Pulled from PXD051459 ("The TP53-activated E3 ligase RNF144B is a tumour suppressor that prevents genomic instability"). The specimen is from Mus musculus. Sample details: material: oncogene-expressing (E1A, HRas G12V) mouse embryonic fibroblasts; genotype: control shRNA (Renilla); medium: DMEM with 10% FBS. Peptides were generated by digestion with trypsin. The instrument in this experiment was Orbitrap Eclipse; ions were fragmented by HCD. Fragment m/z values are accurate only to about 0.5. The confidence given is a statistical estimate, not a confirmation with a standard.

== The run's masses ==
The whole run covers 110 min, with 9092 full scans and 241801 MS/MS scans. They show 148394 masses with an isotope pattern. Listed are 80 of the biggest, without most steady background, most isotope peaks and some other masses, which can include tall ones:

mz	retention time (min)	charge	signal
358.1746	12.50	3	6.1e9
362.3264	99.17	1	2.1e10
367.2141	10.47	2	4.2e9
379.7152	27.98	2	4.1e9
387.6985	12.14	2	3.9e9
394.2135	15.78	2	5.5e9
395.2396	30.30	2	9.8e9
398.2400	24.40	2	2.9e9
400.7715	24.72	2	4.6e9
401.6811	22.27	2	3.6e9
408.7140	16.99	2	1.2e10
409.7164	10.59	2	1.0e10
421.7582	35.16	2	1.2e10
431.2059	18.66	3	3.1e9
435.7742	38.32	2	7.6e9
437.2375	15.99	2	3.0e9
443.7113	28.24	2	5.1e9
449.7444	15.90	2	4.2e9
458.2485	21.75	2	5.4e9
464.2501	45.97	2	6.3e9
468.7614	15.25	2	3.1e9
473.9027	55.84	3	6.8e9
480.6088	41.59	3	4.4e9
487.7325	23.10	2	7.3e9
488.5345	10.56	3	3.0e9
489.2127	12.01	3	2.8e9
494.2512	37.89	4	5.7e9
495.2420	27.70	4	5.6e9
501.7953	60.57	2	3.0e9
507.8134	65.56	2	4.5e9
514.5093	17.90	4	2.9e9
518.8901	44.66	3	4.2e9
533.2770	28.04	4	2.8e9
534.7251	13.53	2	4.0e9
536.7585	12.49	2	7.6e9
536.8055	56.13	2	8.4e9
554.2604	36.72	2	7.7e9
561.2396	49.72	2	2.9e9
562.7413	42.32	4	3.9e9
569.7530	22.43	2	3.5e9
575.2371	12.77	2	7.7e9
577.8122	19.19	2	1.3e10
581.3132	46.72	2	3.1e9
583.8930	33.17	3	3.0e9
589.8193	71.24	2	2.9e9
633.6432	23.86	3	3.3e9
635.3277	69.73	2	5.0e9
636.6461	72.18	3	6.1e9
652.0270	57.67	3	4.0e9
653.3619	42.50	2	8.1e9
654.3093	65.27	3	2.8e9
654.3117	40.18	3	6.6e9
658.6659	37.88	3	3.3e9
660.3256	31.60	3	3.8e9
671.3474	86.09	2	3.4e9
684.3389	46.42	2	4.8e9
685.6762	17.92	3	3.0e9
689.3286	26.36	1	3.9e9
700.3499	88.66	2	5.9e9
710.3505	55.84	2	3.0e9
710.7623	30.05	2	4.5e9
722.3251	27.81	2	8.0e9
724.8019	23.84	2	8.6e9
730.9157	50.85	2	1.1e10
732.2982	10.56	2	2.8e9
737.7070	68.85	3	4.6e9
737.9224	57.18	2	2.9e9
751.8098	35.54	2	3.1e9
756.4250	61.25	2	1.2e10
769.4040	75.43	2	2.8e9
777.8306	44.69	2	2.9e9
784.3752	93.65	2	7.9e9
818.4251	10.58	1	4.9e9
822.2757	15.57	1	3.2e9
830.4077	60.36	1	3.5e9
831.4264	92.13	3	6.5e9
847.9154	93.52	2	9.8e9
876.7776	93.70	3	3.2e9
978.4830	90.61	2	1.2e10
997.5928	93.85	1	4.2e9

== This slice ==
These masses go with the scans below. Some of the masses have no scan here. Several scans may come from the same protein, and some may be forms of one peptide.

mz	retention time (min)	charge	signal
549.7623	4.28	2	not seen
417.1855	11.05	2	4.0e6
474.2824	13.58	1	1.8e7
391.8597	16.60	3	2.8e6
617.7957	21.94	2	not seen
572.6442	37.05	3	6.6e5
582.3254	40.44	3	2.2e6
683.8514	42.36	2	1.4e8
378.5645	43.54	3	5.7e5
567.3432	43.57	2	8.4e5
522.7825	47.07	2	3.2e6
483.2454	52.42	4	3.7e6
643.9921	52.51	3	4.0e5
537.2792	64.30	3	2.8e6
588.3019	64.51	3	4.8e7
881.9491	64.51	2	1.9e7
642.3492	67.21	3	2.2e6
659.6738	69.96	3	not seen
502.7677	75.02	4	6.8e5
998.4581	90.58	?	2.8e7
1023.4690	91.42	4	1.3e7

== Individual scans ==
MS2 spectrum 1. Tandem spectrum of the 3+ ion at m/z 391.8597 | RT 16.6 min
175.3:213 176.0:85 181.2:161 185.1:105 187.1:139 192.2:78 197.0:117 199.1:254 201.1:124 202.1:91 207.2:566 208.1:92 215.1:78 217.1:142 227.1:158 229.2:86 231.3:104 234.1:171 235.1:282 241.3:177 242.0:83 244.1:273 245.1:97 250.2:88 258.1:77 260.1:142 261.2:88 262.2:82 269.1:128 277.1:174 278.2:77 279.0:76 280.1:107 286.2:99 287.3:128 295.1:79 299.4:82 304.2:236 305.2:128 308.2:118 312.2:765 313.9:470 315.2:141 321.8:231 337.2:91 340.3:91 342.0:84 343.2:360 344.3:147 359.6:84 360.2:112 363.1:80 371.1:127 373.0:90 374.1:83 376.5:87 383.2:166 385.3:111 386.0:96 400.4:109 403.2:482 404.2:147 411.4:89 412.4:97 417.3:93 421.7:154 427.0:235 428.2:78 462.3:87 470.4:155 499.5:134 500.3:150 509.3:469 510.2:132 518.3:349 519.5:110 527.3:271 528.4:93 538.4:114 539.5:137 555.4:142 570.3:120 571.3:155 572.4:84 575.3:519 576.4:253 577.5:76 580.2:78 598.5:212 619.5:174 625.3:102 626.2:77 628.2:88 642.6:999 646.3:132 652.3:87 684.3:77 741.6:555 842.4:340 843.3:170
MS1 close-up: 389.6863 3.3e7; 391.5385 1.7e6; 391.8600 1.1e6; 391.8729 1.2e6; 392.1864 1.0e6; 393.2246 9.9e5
Top hit: FSPTVSQDHR
Certainty: near certain
Other contenders: none
From: E3 ubiquitin-protein ligase RNF213 (Rnf213, E9Q555)
Assignments:
175.3: y1
207.2: a2
215.1: y5³⁺
235.1: b2
312.2: y2
321.8: y5²⁺
343.2: y9³⁺
470.4: y8²⁺
500.3: b9²⁺
555.4: y4
619.5: b6
642.6: y5
741.6: y6
842.4: y7
843.3: y7 iso1

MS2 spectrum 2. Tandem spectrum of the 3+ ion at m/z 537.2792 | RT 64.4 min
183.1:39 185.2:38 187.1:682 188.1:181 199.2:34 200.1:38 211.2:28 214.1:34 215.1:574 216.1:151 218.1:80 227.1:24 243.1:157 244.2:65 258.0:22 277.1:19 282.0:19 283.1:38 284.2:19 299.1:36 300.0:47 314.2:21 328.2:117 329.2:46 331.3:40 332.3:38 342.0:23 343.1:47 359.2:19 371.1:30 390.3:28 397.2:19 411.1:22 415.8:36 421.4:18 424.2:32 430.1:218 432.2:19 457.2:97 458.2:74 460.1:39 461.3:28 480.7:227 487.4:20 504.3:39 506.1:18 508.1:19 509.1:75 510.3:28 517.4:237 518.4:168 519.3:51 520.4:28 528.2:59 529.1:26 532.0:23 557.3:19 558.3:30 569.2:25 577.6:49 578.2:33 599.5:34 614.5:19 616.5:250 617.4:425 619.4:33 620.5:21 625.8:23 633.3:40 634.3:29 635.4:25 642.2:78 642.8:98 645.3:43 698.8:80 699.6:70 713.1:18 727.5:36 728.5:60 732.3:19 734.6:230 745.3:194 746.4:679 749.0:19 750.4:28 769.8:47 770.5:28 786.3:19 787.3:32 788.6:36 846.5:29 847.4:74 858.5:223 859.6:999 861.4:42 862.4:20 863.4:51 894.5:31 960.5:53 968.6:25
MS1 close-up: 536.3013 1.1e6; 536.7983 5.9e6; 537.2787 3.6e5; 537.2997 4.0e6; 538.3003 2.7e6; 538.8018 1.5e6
Top hit: none found

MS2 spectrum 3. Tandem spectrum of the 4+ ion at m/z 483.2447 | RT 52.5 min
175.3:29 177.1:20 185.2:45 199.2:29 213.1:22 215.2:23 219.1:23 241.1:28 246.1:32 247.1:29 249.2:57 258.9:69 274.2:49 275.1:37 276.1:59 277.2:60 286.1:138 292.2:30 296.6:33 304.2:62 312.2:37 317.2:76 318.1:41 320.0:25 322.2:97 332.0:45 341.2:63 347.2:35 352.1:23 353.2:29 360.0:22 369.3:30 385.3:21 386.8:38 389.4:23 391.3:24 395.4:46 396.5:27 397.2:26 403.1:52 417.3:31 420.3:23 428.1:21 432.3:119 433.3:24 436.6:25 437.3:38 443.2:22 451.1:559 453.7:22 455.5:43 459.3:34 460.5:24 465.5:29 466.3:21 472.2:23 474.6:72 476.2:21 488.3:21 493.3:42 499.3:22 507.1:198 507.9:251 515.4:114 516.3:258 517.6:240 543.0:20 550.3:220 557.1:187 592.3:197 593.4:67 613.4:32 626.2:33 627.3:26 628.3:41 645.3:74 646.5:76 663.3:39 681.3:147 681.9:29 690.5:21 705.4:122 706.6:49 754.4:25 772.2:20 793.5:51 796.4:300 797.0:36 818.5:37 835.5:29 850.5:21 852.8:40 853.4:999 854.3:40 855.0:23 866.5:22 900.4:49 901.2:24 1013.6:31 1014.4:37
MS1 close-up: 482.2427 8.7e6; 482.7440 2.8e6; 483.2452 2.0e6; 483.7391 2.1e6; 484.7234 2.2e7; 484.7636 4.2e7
Top hit: AHREDYQLVILC[+57.0215]DAAR
Certainty: near certain
Other contenders: none
From: E3 ubiquitin-protein ligase RNF213 (Rnf213, E9Q555)
Assignments:
246.1: y2
317.2: y3
432.3: y4
433.3: y4 iso1
451.1: b7²⁺
507.1: b8²⁺ or y9-H2O²⁺
557.1: b9²⁺
592.3: y5
593.4: y5 iso1
705.4: y6
818.5: y7
900.4: b7
901.2: b7 iso1

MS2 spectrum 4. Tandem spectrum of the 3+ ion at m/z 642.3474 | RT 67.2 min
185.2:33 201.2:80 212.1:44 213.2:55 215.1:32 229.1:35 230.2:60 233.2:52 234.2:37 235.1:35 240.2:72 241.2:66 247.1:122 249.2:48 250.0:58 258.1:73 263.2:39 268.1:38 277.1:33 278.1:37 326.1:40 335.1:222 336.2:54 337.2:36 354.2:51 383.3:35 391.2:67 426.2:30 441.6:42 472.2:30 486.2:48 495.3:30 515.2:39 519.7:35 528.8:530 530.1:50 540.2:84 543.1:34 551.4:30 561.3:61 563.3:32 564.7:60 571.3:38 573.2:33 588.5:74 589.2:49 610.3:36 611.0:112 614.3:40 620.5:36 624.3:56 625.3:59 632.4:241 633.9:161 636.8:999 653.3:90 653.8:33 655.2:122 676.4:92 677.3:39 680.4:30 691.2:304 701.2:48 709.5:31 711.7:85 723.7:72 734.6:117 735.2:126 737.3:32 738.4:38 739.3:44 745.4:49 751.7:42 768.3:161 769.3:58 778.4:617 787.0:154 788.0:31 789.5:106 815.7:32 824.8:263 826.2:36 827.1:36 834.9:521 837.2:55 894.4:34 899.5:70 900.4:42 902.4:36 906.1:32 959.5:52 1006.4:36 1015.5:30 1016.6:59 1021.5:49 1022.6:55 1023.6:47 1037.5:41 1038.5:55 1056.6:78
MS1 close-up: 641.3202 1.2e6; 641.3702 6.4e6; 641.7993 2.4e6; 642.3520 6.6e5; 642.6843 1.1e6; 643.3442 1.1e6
Top hit: QELSSPRPQLLLLDC[+57.0215]R
Certainty: near certain
Other contenders: none
From: Dual specificity protein phosphatase (Dusp9, Q7TNL7)
Assignments:
258.1: b2
335.1: y2
563.3: y4
636.8: parent-H2O³⁺
676.4: y5
677.3: y5 iso1
691.2: y11²⁺
734.6: y12²⁺
778.4: y13²⁺
787.0: b14-H2O²⁺
789.5: y6
834.9: y14²⁺

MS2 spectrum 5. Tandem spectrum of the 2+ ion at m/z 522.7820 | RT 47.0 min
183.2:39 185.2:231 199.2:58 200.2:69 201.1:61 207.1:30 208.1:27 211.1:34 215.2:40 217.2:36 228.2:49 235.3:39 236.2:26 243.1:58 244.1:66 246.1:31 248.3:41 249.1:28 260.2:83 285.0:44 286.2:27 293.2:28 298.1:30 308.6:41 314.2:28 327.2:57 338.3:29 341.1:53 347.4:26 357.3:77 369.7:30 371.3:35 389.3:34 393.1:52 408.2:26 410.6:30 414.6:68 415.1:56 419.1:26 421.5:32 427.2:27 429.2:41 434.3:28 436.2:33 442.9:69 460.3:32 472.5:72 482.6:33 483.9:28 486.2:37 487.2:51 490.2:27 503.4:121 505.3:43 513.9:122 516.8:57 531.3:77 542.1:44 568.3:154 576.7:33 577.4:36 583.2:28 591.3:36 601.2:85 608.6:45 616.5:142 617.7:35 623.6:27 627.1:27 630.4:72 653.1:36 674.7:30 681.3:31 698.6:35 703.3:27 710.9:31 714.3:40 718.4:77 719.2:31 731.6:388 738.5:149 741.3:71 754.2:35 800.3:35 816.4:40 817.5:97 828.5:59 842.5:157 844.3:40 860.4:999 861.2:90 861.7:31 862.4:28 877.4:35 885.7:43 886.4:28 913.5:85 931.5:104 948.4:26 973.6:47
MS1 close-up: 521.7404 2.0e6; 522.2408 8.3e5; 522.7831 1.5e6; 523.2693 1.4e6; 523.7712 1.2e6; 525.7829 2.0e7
Top hit: ALEDINELK
Certainty: near certain
Other contenders: none
From: E3 ubiquitin-protein ligase RNF213 (Rnf213, E9Q555)
Assignments:
185.2: b2
260.2: y2
286.2: a3
314.2: b3
389.3: y3
429.2: b4
503.4: y4
513.9: parent-H2O²⁺
616.5: y5
731.6: y6
842.5: y7-H2O
860.4: y7
973.6: y8

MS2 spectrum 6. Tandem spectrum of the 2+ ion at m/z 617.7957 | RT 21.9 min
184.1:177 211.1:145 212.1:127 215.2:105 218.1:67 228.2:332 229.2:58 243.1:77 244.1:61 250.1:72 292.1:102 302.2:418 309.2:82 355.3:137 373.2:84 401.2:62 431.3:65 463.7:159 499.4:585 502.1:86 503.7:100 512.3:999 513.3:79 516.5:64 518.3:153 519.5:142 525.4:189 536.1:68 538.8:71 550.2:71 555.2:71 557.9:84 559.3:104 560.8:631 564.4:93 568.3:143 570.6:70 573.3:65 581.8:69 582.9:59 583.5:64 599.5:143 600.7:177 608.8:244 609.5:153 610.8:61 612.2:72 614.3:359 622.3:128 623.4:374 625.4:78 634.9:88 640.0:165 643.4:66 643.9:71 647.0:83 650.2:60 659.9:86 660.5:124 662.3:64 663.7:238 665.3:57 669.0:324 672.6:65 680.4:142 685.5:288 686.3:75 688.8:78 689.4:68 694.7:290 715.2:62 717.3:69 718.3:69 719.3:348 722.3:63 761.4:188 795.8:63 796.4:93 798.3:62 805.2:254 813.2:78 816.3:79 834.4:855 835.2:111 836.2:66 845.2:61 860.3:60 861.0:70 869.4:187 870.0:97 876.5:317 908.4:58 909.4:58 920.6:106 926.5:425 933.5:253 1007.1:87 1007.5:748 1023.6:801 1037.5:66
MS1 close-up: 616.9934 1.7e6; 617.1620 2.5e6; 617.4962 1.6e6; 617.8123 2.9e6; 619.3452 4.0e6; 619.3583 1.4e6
Top hit: VQMDGSVSGAQR
Certainty: near certain
Other contenders: none
From: Liprin-alpha 1 (Ppfia1, B8QI33)
Assignments:
211.1: b2-NH3
228.2: b2
309.2: y6²⁺
431.3: y4
518.3: y5
568.3: y11²⁺
608.8: parent-H2O²⁺
689.4: a7
717.3: b7
761.4: y8
876.5: y9
1007.5: y10

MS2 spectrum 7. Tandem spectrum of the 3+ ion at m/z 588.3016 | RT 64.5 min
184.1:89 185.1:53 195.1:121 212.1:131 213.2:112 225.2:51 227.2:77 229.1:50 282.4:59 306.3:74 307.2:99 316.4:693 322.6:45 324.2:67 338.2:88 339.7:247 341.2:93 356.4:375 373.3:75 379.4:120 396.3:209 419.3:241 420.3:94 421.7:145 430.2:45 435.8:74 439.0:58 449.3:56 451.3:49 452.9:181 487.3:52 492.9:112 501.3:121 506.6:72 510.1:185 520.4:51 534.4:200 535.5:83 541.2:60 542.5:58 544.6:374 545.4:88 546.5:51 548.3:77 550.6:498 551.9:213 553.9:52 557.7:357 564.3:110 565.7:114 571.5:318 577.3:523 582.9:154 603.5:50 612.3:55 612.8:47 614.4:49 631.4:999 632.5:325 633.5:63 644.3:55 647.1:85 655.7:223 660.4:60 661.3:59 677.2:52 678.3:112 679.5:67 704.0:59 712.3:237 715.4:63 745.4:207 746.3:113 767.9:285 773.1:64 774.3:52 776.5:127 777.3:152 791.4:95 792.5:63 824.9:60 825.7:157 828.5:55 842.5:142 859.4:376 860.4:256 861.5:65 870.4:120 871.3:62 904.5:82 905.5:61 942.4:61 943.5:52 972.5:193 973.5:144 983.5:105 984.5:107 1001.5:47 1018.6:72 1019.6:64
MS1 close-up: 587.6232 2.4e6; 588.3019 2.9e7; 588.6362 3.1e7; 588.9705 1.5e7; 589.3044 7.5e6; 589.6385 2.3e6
Top hit: NPEISHLLNNPDIMR
Certainty: near certain
Other contenders: none
From: Ubiquilin-2 (Ubqln2, Q9QZM0)
Assignments:
184.1: a2
195.1: b2-NH3
212.1: b2
306.3: y2
316.4: y5²⁺
324.2: b3-NH3
339.7: b6²⁺
341.2: b3
396.3: b7²⁺
419.3: y3
420.3: y3 iso1
452.9: b8²⁺
510.1: b9²⁺
534.4: y4
535.5: y4 iso1
541.2: b5
550.6: y14³⁺
557.7: b10-H2O²⁺
631.4: y5
632.5: y5 iso1
655.7: y11²⁺
660.4: b6-H2O
678.3: b6
745.4: y6
746.3: y6 iso1
776.5: y13²⁺
791.4: b7
792.5: b7 iso1
859.4: y7
860.4: y7 iso1
904.5: b8
905.5: b8 iso1
972.5: y8
973.5: y8 iso1
1018.6: b9

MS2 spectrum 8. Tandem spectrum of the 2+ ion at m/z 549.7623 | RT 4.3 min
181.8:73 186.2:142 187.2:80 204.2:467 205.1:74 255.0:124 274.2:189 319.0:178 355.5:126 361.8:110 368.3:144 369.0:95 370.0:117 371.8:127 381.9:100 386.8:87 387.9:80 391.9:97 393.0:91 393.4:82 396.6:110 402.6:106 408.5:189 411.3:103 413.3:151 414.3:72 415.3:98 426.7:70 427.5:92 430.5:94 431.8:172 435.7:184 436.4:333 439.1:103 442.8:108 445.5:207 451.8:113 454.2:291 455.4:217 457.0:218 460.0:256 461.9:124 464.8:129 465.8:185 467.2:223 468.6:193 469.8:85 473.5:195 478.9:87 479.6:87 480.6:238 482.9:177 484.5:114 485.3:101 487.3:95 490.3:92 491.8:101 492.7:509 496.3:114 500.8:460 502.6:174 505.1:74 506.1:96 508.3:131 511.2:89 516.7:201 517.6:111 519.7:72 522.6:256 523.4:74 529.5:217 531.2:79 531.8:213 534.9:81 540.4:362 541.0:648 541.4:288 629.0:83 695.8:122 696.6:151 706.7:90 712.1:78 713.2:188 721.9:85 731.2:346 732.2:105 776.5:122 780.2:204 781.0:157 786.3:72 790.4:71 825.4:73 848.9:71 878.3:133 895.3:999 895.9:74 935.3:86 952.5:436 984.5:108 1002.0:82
Top hit: NPRPGEEDGK
Certainty: near certain
Other contenders: none
From: Guanylate kinase (Guk1, Q64520)
Assignments:
204.2: y2
319.0: y3
368.3: b3
492.7: y9²⁺
505.1: b5-NH3
541.0: parent-H2O²⁺
731.2: y7
732.2: y7 iso1
780.2: b7
878.3: b8-NH3
895.3: b8
952.5: b9
984.5: y9

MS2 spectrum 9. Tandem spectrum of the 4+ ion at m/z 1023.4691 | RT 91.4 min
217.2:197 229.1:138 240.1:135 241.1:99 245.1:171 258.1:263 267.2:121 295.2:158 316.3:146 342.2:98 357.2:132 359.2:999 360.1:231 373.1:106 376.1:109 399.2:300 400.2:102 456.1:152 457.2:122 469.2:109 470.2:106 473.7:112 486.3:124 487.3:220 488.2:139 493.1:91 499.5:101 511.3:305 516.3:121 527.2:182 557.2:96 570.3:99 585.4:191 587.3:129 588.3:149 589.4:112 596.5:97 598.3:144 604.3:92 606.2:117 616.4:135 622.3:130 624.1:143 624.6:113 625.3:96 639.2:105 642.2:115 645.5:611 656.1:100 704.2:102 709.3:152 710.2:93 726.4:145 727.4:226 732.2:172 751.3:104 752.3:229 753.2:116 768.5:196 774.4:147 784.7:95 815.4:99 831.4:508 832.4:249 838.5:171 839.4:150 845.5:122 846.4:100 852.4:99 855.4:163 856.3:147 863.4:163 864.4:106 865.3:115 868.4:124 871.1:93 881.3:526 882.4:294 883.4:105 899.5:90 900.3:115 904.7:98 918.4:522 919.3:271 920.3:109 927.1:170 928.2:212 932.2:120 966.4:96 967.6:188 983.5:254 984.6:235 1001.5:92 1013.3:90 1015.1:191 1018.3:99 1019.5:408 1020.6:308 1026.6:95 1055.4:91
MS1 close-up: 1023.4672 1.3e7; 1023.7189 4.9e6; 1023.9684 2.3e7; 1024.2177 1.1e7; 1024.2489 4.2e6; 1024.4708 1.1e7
Top hit: MYTDIQEPMLNAAQEQFGGNPFATVGSSSTSGEGTQPSR
Certainty: very likely
Other contenders: none
From: Ubiquilin-2 (Ubqln2, Q9QZM0)
Assignments:
295.2: b2
359.2: y3
360.1: y3 iso1
487.3: y4
511.3: b4
588.3: y5
645.5: y6
752.3: b6
753.2: b6 iso1
774.4: y7
831.4: y8
832.4: y8 iso1
881.3: b7
882.4: b7 iso1
918.4: y9
919.3: y9 iso1
927.1: y19²⁺
1019.5: y10
1020.6: y10 iso1

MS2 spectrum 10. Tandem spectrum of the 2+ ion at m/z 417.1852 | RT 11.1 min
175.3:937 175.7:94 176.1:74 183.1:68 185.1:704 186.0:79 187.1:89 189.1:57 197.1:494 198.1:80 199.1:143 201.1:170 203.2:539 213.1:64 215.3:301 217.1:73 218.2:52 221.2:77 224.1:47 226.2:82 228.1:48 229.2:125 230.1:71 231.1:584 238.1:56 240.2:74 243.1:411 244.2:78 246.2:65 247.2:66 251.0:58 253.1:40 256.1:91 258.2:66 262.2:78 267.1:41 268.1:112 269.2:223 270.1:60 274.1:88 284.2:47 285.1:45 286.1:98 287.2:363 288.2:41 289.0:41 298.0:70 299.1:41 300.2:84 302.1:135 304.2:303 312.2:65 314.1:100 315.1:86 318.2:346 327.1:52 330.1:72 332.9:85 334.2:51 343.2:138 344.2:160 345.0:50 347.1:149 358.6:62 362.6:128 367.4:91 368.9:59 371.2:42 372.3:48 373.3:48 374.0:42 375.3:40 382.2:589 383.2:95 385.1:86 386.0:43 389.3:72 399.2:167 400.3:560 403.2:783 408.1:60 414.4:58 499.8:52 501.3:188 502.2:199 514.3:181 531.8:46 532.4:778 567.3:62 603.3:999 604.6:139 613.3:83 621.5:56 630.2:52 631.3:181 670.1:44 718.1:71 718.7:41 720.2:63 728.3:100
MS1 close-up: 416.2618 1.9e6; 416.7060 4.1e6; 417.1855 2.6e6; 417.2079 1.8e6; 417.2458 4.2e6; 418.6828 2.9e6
Top hit: DDAEVER
Certainty: near certain
Other contenders: none
From: SWI/SNF-related matrix-associated actin-dependent regulator of chromatin subfamily A member 4 (Smarca4, Q3TKT4) (or a close relative)
Assignments:
175.3: y1
203.2: a2
213.1: b2-H2O
231.1: b2
274.1: a3
284.2: b3-H2O
286.1: y2-H2O
302.1: b3
304.2: y2
403.2: y3
514.3: y4-H2O
532.4: y4
603.3: y5

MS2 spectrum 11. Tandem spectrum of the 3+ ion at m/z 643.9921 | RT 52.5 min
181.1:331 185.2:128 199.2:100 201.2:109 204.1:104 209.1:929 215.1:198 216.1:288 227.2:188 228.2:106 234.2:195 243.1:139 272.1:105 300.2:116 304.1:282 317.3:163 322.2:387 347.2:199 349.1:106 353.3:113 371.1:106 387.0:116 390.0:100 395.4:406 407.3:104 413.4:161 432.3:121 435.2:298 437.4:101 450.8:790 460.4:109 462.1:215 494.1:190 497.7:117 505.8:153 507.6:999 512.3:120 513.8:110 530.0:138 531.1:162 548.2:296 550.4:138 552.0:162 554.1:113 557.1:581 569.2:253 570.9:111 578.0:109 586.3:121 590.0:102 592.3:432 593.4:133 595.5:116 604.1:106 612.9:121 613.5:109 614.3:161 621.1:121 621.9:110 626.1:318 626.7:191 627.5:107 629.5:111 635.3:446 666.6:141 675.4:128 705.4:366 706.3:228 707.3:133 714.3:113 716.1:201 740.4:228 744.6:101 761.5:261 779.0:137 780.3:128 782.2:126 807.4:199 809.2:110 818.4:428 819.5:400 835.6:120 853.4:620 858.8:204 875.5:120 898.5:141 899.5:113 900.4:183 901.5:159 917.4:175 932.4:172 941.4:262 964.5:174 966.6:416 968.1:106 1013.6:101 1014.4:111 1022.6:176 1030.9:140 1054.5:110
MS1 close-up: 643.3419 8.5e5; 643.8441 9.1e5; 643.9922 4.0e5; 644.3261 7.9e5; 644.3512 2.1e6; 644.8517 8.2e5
The same neutral mass as scan 3, in a different charge state and at about the same time. Recurring here: scan 3's b7, b7²⁺, b9²⁺, y3, y4, y5, y6 and y7.
Top hit: AHREDYQLVILC[+57.0215]DAAR
Certainty: near certain
Other contenders: none
From: E3 ubiquitin-protein ligase RNF213 (Rnf213, E9Q555)
Assignments:
181.1: a2
209.1: b2
317.3: y3
432.3: y4
450.8: b7²⁺
494.1: b4
507.6: b8²⁺
557.1: b9²⁺
592.3: y5
593.4: y5 iso1
613.5: b10²⁺
705.4: y6
818.4: y7
900.4: b7
917.4: y8
1013.6: b8

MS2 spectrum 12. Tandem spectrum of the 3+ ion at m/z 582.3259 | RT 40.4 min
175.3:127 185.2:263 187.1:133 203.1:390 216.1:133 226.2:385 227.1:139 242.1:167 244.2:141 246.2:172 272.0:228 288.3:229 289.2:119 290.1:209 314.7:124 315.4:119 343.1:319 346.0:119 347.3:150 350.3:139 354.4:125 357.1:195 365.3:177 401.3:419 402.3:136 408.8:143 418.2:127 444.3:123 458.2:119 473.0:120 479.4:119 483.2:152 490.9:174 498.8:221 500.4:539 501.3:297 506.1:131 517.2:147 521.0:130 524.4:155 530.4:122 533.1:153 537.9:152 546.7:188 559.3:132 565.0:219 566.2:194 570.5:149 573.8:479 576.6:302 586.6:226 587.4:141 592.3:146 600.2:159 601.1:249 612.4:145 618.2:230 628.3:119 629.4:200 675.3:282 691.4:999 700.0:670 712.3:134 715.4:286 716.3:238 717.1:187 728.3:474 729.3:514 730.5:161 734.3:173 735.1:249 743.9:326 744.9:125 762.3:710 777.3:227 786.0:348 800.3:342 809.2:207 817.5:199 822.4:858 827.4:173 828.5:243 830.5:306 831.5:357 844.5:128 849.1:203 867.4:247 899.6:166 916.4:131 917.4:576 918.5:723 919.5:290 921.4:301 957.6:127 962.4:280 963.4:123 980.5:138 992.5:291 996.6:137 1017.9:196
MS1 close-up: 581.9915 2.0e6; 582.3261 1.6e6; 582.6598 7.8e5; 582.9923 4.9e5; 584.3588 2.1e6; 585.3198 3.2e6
Top hit: KLTQEQVSDSQVLIR selected as M+1
Certainty: very likely
Other contenders: none
From: ER membrane protein complex subunit 3 (Emc3, Q99KI3)
Assignments:
242.1: b2
288.3: y2
343.1: b3
401.3: y3
402.3: y3 iso1
500.4: y4
600.2: b5
628.3: y5
715.4: y6
728.3: b6
729.3: b13²⁺
827.4: b7
830.5: y7
917.4: y8

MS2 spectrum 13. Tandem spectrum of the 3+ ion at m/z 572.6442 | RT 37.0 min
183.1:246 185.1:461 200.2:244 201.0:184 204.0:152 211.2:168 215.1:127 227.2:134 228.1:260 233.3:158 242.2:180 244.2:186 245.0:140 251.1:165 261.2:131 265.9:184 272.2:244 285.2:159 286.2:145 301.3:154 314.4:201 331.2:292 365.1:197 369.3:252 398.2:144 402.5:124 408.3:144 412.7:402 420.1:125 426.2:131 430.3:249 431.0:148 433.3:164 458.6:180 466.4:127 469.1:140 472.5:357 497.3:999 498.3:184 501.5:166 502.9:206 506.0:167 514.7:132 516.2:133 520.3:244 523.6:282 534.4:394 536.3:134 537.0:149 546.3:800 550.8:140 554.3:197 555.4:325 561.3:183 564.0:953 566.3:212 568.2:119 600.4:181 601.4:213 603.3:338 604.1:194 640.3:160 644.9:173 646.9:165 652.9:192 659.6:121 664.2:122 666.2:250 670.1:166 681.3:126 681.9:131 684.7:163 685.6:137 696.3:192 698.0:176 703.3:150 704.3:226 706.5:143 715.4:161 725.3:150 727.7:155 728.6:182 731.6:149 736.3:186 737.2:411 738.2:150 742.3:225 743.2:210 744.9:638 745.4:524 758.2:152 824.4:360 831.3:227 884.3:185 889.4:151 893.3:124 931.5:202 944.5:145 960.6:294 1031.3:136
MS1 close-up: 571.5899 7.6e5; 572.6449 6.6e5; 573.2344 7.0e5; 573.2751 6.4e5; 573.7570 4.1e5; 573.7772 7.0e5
Top hit: INPSVNPGISPAHGVTR
Certainty: near certain
Other contenders: none
From: Nuclear receptor coactivator 1 (Ncoa1, P70365)
Assignments:
228.1: b2
412.7: y8²⁺
546.3: y11²⁺
603.3: y12²⁺
640.3: y6
652.9: y13²⁺
704.3: b7-H2O
737.2: y7
738.2: y7 iso1
744.9: y15²⁺
824.4: y8

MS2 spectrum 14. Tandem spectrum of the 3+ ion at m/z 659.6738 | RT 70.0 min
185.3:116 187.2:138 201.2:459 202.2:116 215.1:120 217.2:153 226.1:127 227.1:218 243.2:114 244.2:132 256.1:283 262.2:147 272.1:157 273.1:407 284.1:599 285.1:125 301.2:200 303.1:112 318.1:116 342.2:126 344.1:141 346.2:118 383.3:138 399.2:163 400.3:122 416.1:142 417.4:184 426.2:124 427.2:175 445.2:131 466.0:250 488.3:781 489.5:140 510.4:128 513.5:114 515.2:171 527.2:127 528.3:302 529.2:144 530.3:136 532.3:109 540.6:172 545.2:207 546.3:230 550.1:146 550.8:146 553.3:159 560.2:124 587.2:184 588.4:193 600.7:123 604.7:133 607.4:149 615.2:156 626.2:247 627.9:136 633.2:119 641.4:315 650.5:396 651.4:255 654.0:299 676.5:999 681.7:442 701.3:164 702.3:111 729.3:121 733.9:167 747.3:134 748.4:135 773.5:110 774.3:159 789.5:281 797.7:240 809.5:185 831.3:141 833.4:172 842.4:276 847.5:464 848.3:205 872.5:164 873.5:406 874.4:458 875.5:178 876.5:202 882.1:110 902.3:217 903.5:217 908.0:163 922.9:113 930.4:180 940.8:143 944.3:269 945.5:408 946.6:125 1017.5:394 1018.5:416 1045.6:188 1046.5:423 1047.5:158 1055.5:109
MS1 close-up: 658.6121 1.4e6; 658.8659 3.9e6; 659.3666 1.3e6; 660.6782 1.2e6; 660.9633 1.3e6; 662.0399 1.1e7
Top hit: PWVQDPQGFLQQHIQR
Certainty: near certain
Other contenders: none
From: E3 ubiquitin-protein ligase RNF213 (Rnf213, E9Q555)
Assignments:
284.1: b2
303.1: y2
383.3: b3
416.1: y3
528.3: b9²⁺
553.3: y4
626.2: b5
627.9: y10²⁺
676.5: y11²⁺
733.9: y12²⁺
809.5: y6
833.4: b7-H2O
847.5: y14²⁺
1055.5: b9

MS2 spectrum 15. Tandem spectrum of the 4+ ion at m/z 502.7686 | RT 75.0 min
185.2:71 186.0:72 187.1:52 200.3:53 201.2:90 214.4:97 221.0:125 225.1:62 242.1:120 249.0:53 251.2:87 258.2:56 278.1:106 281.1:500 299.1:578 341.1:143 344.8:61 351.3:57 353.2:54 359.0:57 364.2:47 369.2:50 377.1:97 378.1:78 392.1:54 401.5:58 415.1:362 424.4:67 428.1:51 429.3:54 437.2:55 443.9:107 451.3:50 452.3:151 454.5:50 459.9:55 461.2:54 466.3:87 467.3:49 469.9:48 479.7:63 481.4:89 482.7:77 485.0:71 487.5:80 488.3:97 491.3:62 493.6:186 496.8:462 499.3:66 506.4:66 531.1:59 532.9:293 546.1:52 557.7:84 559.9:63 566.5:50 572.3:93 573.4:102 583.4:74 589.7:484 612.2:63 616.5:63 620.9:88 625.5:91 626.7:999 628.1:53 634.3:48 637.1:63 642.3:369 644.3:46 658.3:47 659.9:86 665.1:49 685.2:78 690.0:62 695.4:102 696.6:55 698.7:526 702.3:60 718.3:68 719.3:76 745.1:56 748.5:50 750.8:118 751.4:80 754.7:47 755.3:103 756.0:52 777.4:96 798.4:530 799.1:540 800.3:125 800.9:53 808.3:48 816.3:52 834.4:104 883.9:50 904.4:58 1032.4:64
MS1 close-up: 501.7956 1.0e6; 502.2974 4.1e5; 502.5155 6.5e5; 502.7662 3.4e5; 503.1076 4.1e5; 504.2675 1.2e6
Top hit: IQGISILHLEHEMEVMK selected as M+1
Certainty: near certain
Other contenders: none
From: Protein arginine N-methyltransferase 9 (Prmt9, Q3U3W5)
Assignments:
242.1: b2
278.1: y2
281.1: b3-H2O
299.1: b3
377.1: y3
452.3: y7²⁺
488.3: b9²⁺ or y4-H2O
499.3: b5
532.9: y13³⁺
573.4: y9²⁺
589.7: y15³⁺
637.1: y5
642.3: y10²⁺
698.7: y11²⁺
755.3: y12²⁺
798.4: y13²⁺
1032.4: y8

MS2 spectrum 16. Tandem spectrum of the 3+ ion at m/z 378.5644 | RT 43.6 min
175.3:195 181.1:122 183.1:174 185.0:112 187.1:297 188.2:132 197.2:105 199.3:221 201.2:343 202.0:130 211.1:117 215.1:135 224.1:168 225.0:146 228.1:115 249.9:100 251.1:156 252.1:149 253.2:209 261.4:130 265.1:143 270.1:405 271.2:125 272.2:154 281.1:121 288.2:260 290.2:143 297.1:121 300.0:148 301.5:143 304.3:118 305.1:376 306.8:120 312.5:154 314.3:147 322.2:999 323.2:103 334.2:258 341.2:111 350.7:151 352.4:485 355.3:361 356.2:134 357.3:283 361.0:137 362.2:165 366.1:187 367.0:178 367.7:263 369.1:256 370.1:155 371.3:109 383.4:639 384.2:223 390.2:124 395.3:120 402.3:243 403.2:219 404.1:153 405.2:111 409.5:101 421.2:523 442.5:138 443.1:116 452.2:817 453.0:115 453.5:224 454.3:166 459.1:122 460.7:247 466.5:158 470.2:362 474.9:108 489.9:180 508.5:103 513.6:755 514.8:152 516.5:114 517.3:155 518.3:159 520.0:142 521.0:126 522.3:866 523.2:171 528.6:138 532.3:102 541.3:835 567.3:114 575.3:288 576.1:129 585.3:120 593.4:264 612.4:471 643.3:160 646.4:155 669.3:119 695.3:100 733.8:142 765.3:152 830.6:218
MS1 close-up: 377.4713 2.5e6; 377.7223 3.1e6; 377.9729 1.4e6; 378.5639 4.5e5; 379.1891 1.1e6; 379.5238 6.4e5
Top hit: RLLSAATVFR
Certainty: near certain
Other contenders: none
From: E3 ubiquitin-protein ligase RNF213 (Rnf213, E9Q555)
Assignments:
270.1: b2
305.1: y2-NH3
306.8: b6²⁺
322.2: y2
355.3: a3
357.3: b7²⁺
383.4: b3
384.2: b3 iso1
421.2: y3
470.2: b4
522.3: y4
523.2: y4 iso1
541.3: b5
593.4: y5
612.4: b6

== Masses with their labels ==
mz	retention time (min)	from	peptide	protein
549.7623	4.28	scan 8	NPRPGEEDGK	Guk1
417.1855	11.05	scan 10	DDAEVER	Smarca4 (or a close relative)
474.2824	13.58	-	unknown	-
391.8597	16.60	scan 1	FSPTVSQDHR	Rnf213
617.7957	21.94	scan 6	VQMDGSVSGAQR	Ppfia1
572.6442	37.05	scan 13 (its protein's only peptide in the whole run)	INPSVNPGISPAHGVTR	Ncoa1 (rests on one peptide)
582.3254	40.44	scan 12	KLTQEQVSDSQVLIR selected as M+1	Emc3
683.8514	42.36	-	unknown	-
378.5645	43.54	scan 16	RLLSAATVFR	Rnf213
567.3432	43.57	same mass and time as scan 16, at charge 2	RLLSAATVFR	Rnf213
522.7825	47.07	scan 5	ALEDINELK	Rnf213
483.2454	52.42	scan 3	AHREDYQLVILC[+57.0215]DAAR	Rnf213
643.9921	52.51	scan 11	AHREDYQLVILC[+57.0215]DAAR	Rnf213
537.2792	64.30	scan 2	unknown	-
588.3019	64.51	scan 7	NPEISHLLNNPDIMR	Ubqln2
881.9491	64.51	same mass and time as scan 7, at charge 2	NPEISHLLNNPDIMR	Ubqln2
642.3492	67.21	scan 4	QELSSPRPQLLLLDC[+57.0215]R	Dusp9
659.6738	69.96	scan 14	PWVQDPQGFLQQHIQR	Rnf213
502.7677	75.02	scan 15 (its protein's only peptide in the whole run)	IQGISILHLEHEMEVMK selected as M+1	Prmt9 (rests on one peptide)
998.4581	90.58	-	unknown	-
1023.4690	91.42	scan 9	MYTDIQEPMLNAAQEQFGGNPFATVGSSSTSGEGTQPSR	Ubqln2

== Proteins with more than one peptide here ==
- Scans 1, 3, 5, 11, 14 and 16: 5 peptides of E3 ubiquitin-protein ligase RNF213 (Rnf213, E9Q555). These scans cover residues 1397-1405, 1881-1896, 1934-1943, 3993-4002 and 4554-4569 of its 5148 residues.
- Scans 7 and 9: 2 peptides of Ubiquilin-2 (Ubqln2, Q9QZM0). These scans cover residues 229-243 and 282-320 of its 638 residues.